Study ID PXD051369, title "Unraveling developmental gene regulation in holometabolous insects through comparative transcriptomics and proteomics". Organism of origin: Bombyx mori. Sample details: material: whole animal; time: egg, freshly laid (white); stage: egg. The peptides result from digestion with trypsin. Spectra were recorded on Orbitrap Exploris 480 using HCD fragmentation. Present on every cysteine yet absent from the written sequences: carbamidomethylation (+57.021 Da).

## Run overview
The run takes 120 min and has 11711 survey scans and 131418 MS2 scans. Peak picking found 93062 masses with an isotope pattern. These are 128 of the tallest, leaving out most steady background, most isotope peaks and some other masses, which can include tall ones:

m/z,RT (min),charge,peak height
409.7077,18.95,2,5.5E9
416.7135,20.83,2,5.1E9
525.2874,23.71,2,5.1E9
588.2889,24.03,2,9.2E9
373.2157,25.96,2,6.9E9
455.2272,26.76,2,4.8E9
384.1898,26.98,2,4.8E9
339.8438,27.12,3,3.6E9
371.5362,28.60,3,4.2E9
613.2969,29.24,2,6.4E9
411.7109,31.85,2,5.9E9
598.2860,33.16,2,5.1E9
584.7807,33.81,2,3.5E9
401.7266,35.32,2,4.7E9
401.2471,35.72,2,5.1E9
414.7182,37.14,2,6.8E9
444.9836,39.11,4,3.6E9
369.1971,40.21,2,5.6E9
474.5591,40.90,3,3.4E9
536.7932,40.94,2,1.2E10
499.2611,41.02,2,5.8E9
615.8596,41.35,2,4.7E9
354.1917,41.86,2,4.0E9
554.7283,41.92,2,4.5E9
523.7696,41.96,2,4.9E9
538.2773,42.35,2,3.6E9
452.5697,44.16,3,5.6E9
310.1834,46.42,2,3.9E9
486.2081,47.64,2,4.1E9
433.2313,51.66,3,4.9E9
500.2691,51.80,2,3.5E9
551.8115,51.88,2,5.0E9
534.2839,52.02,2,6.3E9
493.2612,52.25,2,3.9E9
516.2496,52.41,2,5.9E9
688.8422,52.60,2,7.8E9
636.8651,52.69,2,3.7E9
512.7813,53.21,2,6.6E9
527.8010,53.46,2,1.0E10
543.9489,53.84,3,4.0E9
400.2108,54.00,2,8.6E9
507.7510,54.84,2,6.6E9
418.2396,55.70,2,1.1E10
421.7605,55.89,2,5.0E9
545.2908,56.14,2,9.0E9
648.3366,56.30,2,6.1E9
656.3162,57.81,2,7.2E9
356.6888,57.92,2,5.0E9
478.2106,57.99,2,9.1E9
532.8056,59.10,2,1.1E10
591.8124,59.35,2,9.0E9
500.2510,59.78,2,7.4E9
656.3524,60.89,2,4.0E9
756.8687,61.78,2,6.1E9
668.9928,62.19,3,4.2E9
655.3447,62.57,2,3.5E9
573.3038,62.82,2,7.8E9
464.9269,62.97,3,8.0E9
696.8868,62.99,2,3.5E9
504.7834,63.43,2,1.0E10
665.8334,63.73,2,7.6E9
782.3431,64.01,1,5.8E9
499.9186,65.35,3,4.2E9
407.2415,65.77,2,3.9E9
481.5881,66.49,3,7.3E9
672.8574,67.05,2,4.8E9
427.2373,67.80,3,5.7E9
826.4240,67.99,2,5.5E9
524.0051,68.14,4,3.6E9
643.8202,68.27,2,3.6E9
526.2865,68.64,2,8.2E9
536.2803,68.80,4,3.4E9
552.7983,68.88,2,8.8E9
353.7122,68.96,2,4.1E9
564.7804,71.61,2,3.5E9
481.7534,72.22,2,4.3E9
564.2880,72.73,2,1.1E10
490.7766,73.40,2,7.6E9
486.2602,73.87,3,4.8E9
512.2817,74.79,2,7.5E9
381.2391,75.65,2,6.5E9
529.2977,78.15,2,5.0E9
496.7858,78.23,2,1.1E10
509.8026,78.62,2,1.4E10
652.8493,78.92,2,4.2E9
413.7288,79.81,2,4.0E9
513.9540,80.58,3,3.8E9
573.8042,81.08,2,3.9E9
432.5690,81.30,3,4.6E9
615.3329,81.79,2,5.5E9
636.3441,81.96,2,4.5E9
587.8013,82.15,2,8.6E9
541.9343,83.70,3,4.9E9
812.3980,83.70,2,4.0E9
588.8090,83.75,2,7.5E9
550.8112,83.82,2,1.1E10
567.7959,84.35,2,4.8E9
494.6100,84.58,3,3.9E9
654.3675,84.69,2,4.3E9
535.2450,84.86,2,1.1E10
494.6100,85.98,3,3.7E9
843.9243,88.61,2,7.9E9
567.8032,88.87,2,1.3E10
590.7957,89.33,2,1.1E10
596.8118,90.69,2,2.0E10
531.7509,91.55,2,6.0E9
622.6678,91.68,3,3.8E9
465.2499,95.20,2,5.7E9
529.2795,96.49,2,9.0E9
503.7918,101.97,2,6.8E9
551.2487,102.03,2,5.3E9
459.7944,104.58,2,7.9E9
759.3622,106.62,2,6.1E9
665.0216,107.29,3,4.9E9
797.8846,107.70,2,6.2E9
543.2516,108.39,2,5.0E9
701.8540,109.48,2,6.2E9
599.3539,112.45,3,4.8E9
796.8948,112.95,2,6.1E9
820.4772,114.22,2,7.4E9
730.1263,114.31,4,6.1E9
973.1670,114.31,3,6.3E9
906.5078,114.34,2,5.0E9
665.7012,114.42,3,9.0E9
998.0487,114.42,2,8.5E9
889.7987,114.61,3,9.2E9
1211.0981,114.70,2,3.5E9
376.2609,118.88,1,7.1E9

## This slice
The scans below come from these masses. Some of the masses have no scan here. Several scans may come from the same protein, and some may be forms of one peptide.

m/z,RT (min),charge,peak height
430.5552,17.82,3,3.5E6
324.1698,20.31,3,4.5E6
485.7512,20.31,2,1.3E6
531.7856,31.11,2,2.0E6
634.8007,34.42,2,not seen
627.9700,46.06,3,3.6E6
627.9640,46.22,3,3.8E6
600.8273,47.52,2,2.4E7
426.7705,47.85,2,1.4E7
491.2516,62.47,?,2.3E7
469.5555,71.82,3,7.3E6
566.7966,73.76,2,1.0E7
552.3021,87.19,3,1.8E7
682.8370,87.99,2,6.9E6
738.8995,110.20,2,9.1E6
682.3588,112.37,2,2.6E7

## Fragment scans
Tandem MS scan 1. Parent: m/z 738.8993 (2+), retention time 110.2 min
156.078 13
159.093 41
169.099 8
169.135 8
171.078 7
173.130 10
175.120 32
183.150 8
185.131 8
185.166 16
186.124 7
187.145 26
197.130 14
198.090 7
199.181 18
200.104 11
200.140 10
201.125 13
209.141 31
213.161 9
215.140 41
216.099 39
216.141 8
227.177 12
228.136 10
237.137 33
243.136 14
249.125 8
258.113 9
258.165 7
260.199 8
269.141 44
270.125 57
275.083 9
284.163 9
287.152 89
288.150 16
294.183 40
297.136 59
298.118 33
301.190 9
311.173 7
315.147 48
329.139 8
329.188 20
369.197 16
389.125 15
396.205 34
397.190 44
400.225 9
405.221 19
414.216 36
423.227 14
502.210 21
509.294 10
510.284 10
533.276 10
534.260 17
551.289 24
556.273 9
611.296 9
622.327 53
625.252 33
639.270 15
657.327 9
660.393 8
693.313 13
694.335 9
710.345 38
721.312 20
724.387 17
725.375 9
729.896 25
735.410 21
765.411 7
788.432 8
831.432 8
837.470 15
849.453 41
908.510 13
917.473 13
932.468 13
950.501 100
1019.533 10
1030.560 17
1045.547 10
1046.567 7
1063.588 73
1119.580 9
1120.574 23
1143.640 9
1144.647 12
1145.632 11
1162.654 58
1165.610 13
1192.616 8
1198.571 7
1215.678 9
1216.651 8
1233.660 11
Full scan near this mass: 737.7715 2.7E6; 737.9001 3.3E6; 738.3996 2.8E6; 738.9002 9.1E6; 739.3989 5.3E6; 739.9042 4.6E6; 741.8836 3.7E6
Plausible peptides: {"QWVITNIAQEFK": "very high, 99%"}
Protein: Gem-associated protein 5 (A0A8R2DLY2)
Assignments: 294.183: y2, 423.227: y3, 551.289: y4, 622.327: y5, 735.410: y6, 849.453: y7, 950.501: y8, 1063.588: y9, 1162.654: y10, 315.147: b2, 414.216: b3, 533.276: y4-H2O, 534.260: y4-NH3, 1046.567: y9-NH3, 1144.647: y10-H2O, 1145.632: y10-NH3, 297.136: b2-H2O, 298.118: b2-NH3, 396.205: b3-H2O, 397.190: b3-NH3, 509.294: b4-H2O, 724.387: b6-H2O, 837.470: b7-H2O, 908.510: b8-H2O, 1165.610: b10-H2O, 287.152: a2, 729.896: prec-H2O(2+), 185.131: int IA, 185.166: int VI-CO, 187.145: int IT-CO, 197.130: int IT-H2O, 198.090: int TN-H2O, 200.104: int AQ, 200.140: int NI-CO, 213.161: int VI, 215.140: int IT, 216.099: int TN, 228.136: int NI, 400.225: int TNIA, 159.093: immonium W

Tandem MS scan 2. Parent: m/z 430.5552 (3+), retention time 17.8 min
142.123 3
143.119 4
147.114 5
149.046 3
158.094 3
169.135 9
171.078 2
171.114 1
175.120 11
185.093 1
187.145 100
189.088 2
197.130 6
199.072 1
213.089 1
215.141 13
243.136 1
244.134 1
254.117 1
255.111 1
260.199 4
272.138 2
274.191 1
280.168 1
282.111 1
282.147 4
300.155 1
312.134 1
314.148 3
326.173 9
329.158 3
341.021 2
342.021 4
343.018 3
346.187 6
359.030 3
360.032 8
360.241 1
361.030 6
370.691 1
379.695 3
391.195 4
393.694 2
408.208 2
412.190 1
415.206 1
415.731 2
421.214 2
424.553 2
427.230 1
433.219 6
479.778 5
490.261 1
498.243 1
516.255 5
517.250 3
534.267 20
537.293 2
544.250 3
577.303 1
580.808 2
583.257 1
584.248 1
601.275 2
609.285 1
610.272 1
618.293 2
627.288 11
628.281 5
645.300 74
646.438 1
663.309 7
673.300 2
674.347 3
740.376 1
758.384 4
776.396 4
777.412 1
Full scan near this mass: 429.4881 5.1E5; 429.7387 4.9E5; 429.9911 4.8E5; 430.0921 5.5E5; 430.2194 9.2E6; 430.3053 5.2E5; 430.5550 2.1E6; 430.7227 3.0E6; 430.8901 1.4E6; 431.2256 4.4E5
Plausible peptides: {"ESDKRPSVSER": "high, 90%"}
Protein: Gem-associated protein 5 (A0A8R2DLY2)
Assignments: 175.120: y1, 391.195: y3, 490.261: y4, 577.303: y5, 674.347: y6, 415.731: y7(2+), 479.778: y8(2+), 537.293: y9(2+), 580.808: y10(2+), 158.094: y1-NH3, 199.072: b2-H2O, 189.088: a2, 424.553: prec-H2O(3+)

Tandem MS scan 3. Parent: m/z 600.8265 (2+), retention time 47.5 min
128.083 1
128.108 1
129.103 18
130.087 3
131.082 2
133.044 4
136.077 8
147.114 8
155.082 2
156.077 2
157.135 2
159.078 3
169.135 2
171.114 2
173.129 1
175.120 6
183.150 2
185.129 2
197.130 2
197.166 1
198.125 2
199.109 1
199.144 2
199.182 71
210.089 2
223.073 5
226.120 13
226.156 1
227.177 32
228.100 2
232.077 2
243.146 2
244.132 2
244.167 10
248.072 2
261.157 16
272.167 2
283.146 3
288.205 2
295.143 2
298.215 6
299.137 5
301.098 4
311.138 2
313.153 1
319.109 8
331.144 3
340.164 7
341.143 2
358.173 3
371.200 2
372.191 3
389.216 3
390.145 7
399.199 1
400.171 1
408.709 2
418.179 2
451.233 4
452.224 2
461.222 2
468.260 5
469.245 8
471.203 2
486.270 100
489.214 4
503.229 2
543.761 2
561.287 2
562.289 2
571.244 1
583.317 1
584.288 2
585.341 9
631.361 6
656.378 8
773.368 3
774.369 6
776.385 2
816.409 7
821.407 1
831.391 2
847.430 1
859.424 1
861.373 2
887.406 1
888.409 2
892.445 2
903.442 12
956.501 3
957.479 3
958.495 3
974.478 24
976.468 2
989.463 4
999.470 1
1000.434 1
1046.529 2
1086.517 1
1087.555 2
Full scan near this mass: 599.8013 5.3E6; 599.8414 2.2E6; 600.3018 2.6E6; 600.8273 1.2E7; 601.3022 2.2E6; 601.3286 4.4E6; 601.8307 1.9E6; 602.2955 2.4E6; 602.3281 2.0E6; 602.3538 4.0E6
Plausible peptides: {"LIASCAVPQNK": "very high, 99%"}
Protein: Gem-associated protein 5 (A0A8R2DLY2)
Assignments: 147.114: y1, 261.157: y2, 389.216: y3, 486.270: y4, 585.341: y5, 656.378: y6, 816.409: y7, 408.709: y7(2+), 903.442: y8, 452.224: y8(2+), 974.478: y9, 1087.555: y10, 227.177: b2, 298.215: b3, 129.103: y1-H2O, 130.087: y1-NH3, 243.146: y2-H2O, 244.132: y2-NH3, 372.191: y3-NH3, 468.260: y4-H2O, 469.245: y4-NH3, 199.182: a2, 131.082: int AS-CO, 157.135: int IA-CO, 159.078: int AS, 169.135: int VP-CO, 171.114: int AV, 185.129: int IA, 197.130: int VP, 198.125: int PQ-CO, 226.120: int PQ, 232.077: int CA, 248.072: int SC, 301.098: int ASC-H2O, 319.109: int ASC, 331.144: int CAV, 340.164: int PQN, 390.145: int ASCA, 418.179: int SCAV, 133.044: immonium C(cam)

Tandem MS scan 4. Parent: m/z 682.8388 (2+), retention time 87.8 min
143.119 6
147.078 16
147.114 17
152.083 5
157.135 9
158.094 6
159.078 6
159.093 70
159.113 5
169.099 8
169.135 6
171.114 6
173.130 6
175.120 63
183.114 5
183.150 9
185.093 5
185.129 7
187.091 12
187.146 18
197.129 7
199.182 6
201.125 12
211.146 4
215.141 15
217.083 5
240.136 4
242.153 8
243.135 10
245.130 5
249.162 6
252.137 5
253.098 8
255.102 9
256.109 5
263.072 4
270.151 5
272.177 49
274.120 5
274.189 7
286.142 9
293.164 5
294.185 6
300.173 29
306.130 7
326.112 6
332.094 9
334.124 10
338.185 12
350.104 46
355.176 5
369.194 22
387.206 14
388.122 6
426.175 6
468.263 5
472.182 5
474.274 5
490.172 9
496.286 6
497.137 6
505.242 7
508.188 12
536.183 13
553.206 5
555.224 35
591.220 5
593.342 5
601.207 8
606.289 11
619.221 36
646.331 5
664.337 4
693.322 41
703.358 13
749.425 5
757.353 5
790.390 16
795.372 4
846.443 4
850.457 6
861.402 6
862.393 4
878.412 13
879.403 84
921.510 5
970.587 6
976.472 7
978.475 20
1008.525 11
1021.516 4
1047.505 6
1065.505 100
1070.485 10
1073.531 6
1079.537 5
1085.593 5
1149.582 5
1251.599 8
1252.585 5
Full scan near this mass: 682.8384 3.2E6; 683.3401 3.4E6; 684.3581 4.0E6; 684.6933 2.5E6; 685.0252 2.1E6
Plausible peptides: {"IWSVWSTSQDR": "very high, 99%"}
Protein: Gem-associated protein 5 (A0A8R2DLY2)
Assignments: 175.120: y1, 505.242: y4, 606.289: y5, 693.322: y6, 879.403: y7, 978.475: y8, 1065.505: y9, 300.173: b2, 387.206: b3, 158.094: y1-NH3, 369.194: b3-H2O, 468.263: b4-H2O, 272.177: a2, 256.109: int WS-H2O, 274.120: int WS, 159.093: immonium W

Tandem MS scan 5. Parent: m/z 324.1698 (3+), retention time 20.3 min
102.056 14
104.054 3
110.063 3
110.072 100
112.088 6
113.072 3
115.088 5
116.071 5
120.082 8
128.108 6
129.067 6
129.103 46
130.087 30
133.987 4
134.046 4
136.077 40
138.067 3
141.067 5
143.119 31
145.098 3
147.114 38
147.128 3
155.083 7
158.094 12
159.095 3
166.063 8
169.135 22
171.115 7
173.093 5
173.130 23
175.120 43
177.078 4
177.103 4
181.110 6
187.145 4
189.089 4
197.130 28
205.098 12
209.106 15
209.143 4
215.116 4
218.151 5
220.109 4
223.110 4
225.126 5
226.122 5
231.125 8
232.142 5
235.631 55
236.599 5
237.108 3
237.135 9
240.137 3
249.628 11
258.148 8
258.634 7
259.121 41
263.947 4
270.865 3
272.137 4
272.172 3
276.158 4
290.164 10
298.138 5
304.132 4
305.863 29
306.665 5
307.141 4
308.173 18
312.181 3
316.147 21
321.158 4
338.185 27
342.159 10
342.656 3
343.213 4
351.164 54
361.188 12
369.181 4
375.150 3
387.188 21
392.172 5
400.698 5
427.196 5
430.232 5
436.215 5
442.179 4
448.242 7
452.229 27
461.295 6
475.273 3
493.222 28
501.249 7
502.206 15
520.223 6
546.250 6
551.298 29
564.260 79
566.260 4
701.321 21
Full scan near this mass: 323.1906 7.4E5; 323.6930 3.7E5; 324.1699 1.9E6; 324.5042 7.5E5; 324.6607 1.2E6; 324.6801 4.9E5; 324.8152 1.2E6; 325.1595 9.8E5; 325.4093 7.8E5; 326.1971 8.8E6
Plausible peptides: {"VAVHATCGR": "very high, 99%"}
Protein: Gem-associated protein 5 (A0A8R2DLY2)
Assignments: 175.120: y1, 232.142: y2, 392.172: y3, 493.222: y4, 564.260: y5, 701.321: y6, 351.164: y6(2+), 400.698: y7(2+), 436.215: y8(2+), 171.115: b2, 290.164: b6(2+), 158.094: y1-NH3, 215.116: y2-NH3, 375.150: y3-NH3, 546.250: y5-H2O, 342.159: y6-H2O(2+), 143.119: a2, 308.173: int AVH, 110.072: immonium H, 112.088: immonium R-NH3, 159.095: y1-NH3 iso1

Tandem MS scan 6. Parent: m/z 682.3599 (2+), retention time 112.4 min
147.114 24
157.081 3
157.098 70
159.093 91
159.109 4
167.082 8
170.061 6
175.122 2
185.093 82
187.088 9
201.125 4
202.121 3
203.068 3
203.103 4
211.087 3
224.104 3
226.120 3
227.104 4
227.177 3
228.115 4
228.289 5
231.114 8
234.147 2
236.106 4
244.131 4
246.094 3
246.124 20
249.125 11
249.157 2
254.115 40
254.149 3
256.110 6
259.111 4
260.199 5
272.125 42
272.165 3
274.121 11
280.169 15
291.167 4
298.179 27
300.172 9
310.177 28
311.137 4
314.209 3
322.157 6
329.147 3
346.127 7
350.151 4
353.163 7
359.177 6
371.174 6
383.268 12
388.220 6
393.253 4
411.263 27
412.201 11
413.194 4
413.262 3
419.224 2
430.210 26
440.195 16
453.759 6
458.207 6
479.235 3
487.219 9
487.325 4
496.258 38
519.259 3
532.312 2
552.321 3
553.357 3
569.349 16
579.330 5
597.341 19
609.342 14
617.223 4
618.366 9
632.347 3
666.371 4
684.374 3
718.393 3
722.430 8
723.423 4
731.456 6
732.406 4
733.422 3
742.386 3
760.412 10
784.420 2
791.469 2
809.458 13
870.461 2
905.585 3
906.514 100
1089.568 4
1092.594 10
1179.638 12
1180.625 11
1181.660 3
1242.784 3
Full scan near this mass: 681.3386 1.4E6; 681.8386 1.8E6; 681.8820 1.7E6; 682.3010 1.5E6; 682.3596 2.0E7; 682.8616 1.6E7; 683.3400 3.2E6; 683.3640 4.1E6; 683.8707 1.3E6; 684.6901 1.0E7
Plausible peptides: {"SPSWPSLLWYK": "very high, 99%"}
Protein: Gem-associated protein 5 (A0A8R2DLY2)
Assignments: 147.114: y1, 310.177: y2, 496.258: y3, 609.342: y4, 722.430: y5, 809.458: y6, 906.514: y7, 453.759: y7(2+), 1092.594: y8, 185.093: b2, 272.125: b3, 458.207: b4, 479.235: y3-NH3, 167.082: b2-H2O, 254.115: b3-H2O, 440.195: b4-H2O, 157.098: a2, 244.131: a3, 430.210: a4, 201.125: int SL, 227.177: int LL, 246.124: int SW-CO, 256.110: int SW-H2O, 274.121: int SW, 280.169: int PSL-H2O, 298.179: int PSL, 300.172: int LW, 314.209: int SLL, 322.157: int WY-CO, 350.151: int WY, 353.163: int PSW-H2O, 371.174: int PSW, 411.263: int PSLL, 597.341: int PSLLW, 760.412: int PSLLWY, 159.093: immonium W

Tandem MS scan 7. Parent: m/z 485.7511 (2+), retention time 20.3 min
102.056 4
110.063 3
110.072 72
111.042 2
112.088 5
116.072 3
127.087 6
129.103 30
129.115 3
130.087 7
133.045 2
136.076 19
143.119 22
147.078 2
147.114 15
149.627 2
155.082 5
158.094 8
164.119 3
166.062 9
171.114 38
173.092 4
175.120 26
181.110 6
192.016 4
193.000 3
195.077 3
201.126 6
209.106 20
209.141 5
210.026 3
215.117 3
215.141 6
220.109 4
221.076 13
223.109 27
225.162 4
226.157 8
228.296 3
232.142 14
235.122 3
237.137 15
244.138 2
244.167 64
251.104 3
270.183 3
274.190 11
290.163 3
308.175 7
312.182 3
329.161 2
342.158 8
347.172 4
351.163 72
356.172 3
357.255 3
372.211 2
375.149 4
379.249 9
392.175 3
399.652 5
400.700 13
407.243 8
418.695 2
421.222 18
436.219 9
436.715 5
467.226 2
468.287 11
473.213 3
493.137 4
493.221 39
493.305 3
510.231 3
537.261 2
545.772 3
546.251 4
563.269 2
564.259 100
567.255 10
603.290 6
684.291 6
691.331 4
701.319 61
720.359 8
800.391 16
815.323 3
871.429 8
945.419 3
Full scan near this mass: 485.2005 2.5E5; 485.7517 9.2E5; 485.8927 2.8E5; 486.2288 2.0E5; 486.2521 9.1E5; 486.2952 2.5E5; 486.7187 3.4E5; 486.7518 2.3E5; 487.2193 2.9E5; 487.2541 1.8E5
The same neutral mass as scan 5, in a different charge state and at about the same time. Recurring here: scan 5's y2, y3, y4, y5, y6, y6(2+), y7(2+) and y8(2+).
Plausible peptides: {"VAVHATCGR": "very high, 99%"}
Protein: Gem-associated protein 5 (A0A8R2DLY2)
Assignments: 175.120: y1, 232.142: y2, 392.175: y3, 493.221: y4, 564.259: y5, 701.319: y6, 351.163: y6(2+), 800.391: y7, 400.700: y7(2+), 871.429: y8, 436.219: y8(2+), 171.114: b2, 270.183: b3, 407.243: b4, 158.094: y1-NH3, 215.117: y2-NH3, 375.149: y3-NH3, 546.251: y5-H2O, 684.291: y6-NH3, 342.158: y6-H2O(2+), 143.119: a2, 379.249: a4, 155.082: int AT-H2O, 173.092: int AT, 181.110: int HA-CO, 209.106: int HA, 209.141: int VH-CO, 237.137: int VH, 308.175: int AVH, 110.072: immonium H, 112.088: immonium R-NH3, 129.115: immonium R, 133.045: immonium C(cam)

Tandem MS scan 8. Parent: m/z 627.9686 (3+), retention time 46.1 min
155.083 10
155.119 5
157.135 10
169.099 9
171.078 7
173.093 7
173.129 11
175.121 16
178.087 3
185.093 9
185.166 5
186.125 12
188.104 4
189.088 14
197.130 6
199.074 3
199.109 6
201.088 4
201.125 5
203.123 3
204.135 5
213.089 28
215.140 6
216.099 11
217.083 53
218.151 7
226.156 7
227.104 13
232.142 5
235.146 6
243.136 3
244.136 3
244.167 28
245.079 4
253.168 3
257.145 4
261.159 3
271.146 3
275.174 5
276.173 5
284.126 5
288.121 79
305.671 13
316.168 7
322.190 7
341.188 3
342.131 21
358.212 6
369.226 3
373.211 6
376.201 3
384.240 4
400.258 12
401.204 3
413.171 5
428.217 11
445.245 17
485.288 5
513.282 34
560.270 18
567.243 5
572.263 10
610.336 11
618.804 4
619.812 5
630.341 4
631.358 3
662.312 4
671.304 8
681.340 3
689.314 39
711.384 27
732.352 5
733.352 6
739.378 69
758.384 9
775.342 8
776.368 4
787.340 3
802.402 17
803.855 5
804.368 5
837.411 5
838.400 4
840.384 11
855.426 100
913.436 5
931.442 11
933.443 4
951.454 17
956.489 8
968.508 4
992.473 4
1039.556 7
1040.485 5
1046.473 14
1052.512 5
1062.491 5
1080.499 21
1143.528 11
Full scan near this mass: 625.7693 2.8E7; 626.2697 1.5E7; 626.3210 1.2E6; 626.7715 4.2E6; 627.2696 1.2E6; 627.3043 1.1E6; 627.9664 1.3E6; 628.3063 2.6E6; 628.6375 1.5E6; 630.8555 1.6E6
Plausible peptides: {"IRNEPEPDEIEDSNPK": "very high, 99%"}
Protein: Gem-associated protein 5 (A0A8R2DLY2)
Assignments: 244.167: y2, 358.212: y3, 445.245: y4, 560.270: y5, 689.314: y6, 802.402: y7, 931.442: y8, 1046.473: y9, 1143.528: y10, 572.263: y10(2+), 384.240: b3, 513.282: b4, 257.145: b4(2+), 610.336: b5, 305.671: b5(2+), 739.378: b6, 951.454: b8, 1080.499: b9, 226.156: y2-H2O, 341.188: y3-NH3, 428.217: y4-NH3, 671.304: y6-H2O, 913.436: y8-H2O, 253.168: b2-NH3, 933.443: b8-H2O, 1062.491: b9-H2O, 485.288: a4, 711.384: a6, 1052.512: a9, 342.131: int EPD
Probable co-eluting peptide: SEAIPENDGPVK, 2+, precursor 628.32. Ions: 217.083: b2, 288.121: b3, 400.258: y4, 401.204: b4, 855.426: y8, 968.508: y9, 1039.556: y10

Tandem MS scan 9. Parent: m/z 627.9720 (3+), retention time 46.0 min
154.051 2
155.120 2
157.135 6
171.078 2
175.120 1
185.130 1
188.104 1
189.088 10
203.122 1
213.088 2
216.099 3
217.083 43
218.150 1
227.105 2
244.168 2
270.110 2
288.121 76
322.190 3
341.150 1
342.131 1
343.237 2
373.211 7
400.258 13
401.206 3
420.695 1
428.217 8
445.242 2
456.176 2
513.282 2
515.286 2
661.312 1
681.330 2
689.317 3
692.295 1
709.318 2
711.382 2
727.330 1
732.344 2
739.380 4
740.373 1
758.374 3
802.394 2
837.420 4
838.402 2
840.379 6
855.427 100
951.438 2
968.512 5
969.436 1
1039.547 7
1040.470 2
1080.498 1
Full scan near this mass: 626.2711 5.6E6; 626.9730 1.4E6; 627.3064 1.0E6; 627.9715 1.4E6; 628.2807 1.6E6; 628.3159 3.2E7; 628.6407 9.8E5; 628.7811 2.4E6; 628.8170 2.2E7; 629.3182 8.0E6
Same precursor as scan 8 and at about the same time. The peaks in common include scan 8's b4, b6, b8, b9, y2, y4, y6 and y7.
Plausible peptides: {"IRNEPEPDEIEDSNPK": "high, 90%"}
Protein: Gem-associated protein 5 (A0A8R2DLY2)
Assignments: 244.168: y2, 445.242: y4, 689.317: y6, 802.394: y7, 513.282: b4, 739.380: b6, 951.438: b8, 1080.498: b9, 428.217: y4-NH3, 711.382: a6
Probable co-eluting peptide: SEAIPENDGPVK, 2+, precursor 628.32. Ions: 217.083: b2, 288.121: b3, 343.237: y3, 400.258: y4, 401.206: b4, 515.286: y5, 758.374: y7, 855.427: y8, 968.512: y9, 1039.547: y10

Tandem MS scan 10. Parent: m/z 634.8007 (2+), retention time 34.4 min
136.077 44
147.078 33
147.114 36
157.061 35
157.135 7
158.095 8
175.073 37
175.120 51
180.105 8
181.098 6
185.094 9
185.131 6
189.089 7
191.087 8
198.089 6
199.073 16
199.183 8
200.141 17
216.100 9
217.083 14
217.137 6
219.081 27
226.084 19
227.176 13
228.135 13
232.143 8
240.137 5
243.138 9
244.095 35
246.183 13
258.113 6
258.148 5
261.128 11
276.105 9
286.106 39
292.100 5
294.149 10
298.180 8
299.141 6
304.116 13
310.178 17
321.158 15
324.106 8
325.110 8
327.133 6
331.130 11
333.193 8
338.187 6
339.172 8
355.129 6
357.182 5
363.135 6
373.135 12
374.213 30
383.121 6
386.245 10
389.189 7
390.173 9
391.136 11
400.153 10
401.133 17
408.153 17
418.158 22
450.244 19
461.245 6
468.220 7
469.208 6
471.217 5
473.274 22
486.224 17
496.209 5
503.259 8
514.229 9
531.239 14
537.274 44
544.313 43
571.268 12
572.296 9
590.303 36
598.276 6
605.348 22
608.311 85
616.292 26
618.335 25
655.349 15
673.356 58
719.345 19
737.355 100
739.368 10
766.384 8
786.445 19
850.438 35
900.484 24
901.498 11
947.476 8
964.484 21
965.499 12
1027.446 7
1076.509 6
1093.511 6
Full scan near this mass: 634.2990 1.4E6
Plausible peptides: {"SSENLEASGM(+15.99)VK at M+1": "very high, 99%"}
Protein: Gem-associated protein 5 (A0A8R2DLY2)
Assignments: 147.114: y1, 246.183: y2, 450.244: y4, 537.274: y5, 608.311: y6, 737.355: y7, 850.438: y8, 964.484: y9, 175.073: b2, 304.116: b3, 418.158: b4, 531.239: b5, 386.245: y4-CH4SO, 473.274: y5-CH4SO, 544.313: y6-CH4SO, 590.303: y6-H2O, 673.356: y7-CH4SO, 719.345: y7-H2O, 786.445: y8-CH4SO, 900.484: y9-CH4SO, 1076.509: y10-NH3, 157.061: b2-H2O, 286.106: b3-H2O, 400.153: b4-H2O, 401.133: b4-NH3, 147.078: a2, 198.089: int ASG-H2O, 216.100: int ASG, 292.100: int SGM(+15.99), 357.182: int ENL, 363.135: int ASGM(+15.99), 486.224: int ENLE

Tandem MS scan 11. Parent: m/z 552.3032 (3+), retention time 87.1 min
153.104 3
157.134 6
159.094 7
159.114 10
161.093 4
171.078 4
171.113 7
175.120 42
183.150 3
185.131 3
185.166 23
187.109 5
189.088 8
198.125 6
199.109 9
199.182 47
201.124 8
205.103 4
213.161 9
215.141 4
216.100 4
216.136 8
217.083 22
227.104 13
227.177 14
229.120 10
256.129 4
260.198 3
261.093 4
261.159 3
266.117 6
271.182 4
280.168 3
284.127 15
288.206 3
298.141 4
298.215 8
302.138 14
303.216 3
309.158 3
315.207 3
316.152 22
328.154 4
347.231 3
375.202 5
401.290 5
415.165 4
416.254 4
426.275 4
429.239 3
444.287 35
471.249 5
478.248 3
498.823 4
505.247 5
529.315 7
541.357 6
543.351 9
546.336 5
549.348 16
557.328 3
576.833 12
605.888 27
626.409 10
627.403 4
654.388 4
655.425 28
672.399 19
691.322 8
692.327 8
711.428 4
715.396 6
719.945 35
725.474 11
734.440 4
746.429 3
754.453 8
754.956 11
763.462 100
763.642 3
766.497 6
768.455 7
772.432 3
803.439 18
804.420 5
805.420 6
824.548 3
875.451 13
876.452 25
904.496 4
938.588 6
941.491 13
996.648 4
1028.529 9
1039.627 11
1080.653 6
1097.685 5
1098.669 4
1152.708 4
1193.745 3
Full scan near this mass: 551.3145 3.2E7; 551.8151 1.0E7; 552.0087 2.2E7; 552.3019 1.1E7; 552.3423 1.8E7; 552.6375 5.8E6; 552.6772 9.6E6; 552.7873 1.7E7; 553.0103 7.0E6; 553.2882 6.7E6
Plausible peptides: {"IVSVDLSPEWPEKR": "high, 90%"}
Protein: Gem-associated protein 5 (A0A8R2DLY2)
Assignments: 175.120: y1, 303.216: y2, 529.315: y4, 715.396: y5, 941.491: y7, 471.249: y7(2+), 1028.529: y8, 213.161: b2, 185.166: a2, 159.094: immonium W

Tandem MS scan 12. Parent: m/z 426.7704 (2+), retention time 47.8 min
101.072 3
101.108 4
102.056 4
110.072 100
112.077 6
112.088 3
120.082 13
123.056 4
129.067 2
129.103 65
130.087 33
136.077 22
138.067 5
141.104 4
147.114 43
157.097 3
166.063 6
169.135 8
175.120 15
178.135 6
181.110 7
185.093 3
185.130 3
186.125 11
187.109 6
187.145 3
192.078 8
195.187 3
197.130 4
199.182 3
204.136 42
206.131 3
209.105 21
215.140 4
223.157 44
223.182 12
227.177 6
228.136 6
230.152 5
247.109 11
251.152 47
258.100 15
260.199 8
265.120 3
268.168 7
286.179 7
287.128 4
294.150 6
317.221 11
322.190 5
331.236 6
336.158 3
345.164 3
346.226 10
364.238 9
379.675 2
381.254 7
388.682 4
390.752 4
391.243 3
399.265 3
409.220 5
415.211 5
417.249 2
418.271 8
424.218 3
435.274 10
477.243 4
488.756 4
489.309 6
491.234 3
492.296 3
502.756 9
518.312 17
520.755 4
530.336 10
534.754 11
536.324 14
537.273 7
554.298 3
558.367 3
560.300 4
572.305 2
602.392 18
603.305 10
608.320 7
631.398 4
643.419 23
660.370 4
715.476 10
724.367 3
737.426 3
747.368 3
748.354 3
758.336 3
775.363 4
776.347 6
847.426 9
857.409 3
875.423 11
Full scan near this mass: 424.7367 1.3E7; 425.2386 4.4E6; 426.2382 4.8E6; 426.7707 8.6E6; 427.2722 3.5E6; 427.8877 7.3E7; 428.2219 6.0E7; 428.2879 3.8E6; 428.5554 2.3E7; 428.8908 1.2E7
Plausible peptides: {"HLLATIGK": "very high, 99%"}
Protein: Gem-associated protein 5 (A0A8R2DLY2)
Assignments: 147.114: y1, 204.136: y2, 317.221: y3, 418.271: y4, 489.309: y5, 602.392: y6, 715.476: y7, 251.152: b2, 364.238: b3, 435.274: b4, 536.324: b5, 129.103: y1-H2O, 130.087: y1-NH3, 186.125: y2-H2O, 187.109: y2-NH3, 346.226: b3-H2O, 518.312: b5-H2O, 631.398: b6-H2O, 223.157: a2, 185.130: int LA, 187.145: int TI-CO, 197.130: int TI-H2O, 199.182: int LL-CO, 215.140: int TI, 227.177: int LL, 268.168: int LAT-H2O, 286.179: int LAT, 399.265: int LLAT, 101.108: immonium K, 110.072: immonium H

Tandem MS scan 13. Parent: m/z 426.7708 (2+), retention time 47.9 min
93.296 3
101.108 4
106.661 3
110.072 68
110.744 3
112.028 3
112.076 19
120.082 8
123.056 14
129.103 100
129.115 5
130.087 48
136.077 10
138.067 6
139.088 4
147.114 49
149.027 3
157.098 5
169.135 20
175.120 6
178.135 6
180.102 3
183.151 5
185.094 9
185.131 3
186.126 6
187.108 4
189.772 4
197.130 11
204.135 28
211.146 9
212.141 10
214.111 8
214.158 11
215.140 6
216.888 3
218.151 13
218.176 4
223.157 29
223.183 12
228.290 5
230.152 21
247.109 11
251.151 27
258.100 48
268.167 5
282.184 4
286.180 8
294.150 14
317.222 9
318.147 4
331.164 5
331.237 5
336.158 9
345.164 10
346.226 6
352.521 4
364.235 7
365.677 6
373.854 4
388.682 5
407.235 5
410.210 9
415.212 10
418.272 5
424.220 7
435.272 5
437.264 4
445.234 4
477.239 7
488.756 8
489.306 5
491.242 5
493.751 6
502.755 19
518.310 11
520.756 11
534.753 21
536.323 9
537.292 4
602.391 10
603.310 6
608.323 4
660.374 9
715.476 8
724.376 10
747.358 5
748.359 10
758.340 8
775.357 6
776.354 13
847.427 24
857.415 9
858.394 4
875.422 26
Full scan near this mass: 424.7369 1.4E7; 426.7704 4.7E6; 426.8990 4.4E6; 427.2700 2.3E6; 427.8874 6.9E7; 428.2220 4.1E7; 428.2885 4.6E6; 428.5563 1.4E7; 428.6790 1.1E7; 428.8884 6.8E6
Same precursor as scan 12 and at about the same time. Shared peaks include scan 12's b5, y1, y2, y3, y4, y5, y6 and y7.
Plausible peptides: {"HLLATIGK": "very high, 99%"}
Protein: Gem-associated protein 5 (A0A8R2DLY2)
Assignments: 147.114: y1, 204.135: y2, 317.222: y3, 418.272: y4, 489.306: y5, 602.391: y6, 715.476: y7, 251.151: b2, 364.235: b3, 435.272: b4, 536.323: b5, 129.103: y1-H2O, 130.087: y1-NH3, 186.126: y2-H2O, 187.108: y2-NH3, 346.226: b3-H2O, 518.310: b5-H2O, 223.157: a2, 268.167: int LAT-H2O, 286.180: int LAT, 101.108: immonium K, 110.072: immonium H

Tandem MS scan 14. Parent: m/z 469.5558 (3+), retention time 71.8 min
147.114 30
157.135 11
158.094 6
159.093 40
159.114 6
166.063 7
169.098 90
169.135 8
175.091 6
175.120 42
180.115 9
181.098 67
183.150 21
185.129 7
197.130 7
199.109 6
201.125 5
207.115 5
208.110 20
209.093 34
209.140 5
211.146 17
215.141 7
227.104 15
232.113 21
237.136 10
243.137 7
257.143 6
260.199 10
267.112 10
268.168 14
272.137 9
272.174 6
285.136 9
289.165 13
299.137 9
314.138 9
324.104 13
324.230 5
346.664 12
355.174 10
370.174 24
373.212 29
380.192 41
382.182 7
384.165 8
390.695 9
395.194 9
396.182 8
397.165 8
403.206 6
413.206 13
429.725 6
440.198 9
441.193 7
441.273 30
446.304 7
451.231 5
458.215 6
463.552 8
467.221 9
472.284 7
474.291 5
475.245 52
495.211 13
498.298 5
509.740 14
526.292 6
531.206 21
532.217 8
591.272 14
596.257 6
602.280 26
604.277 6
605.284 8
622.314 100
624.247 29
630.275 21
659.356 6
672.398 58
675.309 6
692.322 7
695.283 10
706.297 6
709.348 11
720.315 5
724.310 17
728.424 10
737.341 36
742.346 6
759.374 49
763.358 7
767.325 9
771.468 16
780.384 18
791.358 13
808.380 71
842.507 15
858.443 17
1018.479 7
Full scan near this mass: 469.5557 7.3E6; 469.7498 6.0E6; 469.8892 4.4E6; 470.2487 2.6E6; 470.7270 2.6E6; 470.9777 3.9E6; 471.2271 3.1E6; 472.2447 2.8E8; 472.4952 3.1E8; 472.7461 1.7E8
Plausible peptides: {"QPYCVHFWNR": "very high, 99%"}
Protein: Gem-associated protein 5 (A0A8R2DLY2)
Assignments: 175.120: y1, 289.165: y2, 475.245: y3, 622.314: y4, 759.374: y5, 380.192: y5(2+), 858.443: y6, 429.725: y6(2+), 1018.479: y7, 509.740: y7(2+), 591.272: y8(2+), 158.094: y1-NH3, 272.137: y2-NH3, 458.215: y3-NH3, 605.284: y4-NH3, 742.346: y5-NH3, 208.110: b2-H2O, 209.093: b2-NH3, 531.206: b4-H2O, 630.275: b5-H2O, 463.552: prec-H2O(3+), 159.093: immonium W

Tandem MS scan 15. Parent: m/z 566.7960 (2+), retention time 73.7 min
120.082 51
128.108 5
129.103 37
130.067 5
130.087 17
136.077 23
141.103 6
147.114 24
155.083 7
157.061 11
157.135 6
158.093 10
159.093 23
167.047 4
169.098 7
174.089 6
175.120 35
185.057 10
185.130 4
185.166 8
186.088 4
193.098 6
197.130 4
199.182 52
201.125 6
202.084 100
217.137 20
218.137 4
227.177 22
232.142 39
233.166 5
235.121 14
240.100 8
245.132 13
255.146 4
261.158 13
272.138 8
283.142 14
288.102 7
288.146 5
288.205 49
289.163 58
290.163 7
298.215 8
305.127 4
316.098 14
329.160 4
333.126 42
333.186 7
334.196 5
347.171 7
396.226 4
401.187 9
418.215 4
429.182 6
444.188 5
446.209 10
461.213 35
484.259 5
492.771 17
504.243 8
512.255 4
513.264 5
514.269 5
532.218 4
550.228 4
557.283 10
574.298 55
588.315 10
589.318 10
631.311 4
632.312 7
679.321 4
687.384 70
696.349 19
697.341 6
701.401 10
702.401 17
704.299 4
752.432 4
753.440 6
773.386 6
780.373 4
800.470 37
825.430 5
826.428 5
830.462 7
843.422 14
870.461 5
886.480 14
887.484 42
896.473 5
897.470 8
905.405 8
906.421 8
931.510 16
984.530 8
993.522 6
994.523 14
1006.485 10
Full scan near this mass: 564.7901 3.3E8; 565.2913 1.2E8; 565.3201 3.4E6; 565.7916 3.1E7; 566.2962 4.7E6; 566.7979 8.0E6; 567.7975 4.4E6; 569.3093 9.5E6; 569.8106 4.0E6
Plausible peptides: {"SNMLLIGDNR": "very high, 99%"}
Protein: Gem-associated protein 5 (A0A8R2DLY2)
Assignments: 175.120: y1, 289.163: y2, 461.213: y4, 574.298: y5, 687.384: y6, 800.470: y7, 931.510: y8, 202.084: b2, 333.126: b3, 446.209: b4, 158.093: y1-NH3, 272.138: y2-NH3, 444.188: y4-NH3, 514.269: y9-H2O(2+), 185.057: b2-NH3, 316.098: b3-NH3, 429.182: b4-NH3, 174.089: a2, 305.127: a3, 418.215: a4

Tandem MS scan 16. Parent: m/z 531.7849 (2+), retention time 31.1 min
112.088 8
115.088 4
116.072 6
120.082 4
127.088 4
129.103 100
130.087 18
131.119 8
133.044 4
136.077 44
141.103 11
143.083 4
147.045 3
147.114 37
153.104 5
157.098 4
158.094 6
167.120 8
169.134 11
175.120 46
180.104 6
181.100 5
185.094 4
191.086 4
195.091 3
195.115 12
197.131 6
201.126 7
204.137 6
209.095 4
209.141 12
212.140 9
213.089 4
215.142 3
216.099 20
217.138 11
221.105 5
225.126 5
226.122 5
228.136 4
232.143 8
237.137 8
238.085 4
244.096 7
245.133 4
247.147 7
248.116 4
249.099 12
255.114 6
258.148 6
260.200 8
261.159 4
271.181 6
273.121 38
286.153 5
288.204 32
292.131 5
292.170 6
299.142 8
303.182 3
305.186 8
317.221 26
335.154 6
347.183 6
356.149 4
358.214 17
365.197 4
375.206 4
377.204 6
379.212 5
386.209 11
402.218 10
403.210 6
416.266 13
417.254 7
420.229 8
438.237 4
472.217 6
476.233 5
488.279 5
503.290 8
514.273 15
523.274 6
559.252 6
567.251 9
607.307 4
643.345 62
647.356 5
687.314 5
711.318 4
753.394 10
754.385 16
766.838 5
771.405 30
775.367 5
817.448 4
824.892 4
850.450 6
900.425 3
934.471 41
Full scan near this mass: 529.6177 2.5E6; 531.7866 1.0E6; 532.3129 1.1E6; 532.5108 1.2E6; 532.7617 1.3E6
Plausible peptides: {"KYQPEEIR": "very high, 99%"}
Protein: Gem-associated protein 5 (A0A8R2DLY2)
Assignments: 175.120: y1, 288.204: y2, 643.345: y5, 771.405: y6, 386.209: y6(2+), 934.471: y7, 292.170: b2, 420.229: b3, 775.367: b6, 158.094: y1-NH3, 271.181: y2-NH3, 753.394: y6-H2O, 754.385: y6-NH3, 377.204: y6-H2O(2+), 402.218: b3-H2O, 523.274: prec-NH3(2+), 356.149: int PEE, 112.088: immonium R-NH3, 136.077: immonium Y

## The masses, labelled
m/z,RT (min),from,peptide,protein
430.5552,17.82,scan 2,ESDKRPSVSER,Gem-associated protein 5 (A0A8R2DLY2)
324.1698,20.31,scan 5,VAVHATCGR,Gem-associated protein 5 (A0A8R2DLY2)
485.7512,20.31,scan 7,VAVHATCGR,Gem-associated protein 5 (A0A8R2DLY2)
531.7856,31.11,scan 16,KYQPEEIR,Gem-associated protein 5 (A0A8R2DLY2)
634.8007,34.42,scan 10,SSENLEASGM(+15.99)VK at M+1,Gem-associated protein 5 (A0A8R2DLY2)
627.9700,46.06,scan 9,IRNEPEPDEIEDSNPK,Gem-associated protein 5 (A0A8R2DLY2)
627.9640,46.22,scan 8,IRNEPEPDEIEDSNPK,Gem-associated protein 5 (A0A8R2DLY2)
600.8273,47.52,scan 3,LIASCAVPQNK,Gem-associated protein 5 (A0A8R2DLY2)
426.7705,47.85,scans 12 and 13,HLLATIGK,Gem-associated protein 5 (A0A8R2DLY2)
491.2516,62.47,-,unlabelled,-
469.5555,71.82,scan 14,QPYCVHFWNR,Gem-associated protein 5 (A0A8R2DLY2)
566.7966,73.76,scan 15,SNMLLIGDNR,Gem-associated protein 5 (A0A8R2DLY2)
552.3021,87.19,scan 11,IVSVDLSPEWPEKR,Gem-associated protein 5 (A0A8R2DLY2)
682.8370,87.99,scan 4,IWSVWSTSQDR,Gem-associated protein 5 (A0A8R2DLY2)
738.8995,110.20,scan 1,QWVITNIAQEFK,Gem-associated protein 5 (A0A8R2DLY2)
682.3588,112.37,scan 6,SPSWPSLLWYK,Gem-associated protein 5 (A0A8R2DLY2)

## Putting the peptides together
- Scans 1, 2, 3, 4, 5, 6, 7, 8, 9, 10, 11, 12, 13, 14, 15 and 16: 13 peptides of Gem-associated protein 5 (A0A8R2DLY2). These scans cover residues 52-61, 67-80, 93-104, 226-236, 240-267, 300-307, 381-388, 401-411, 417-437, 486-496 and 509-517 of its 1226 residues.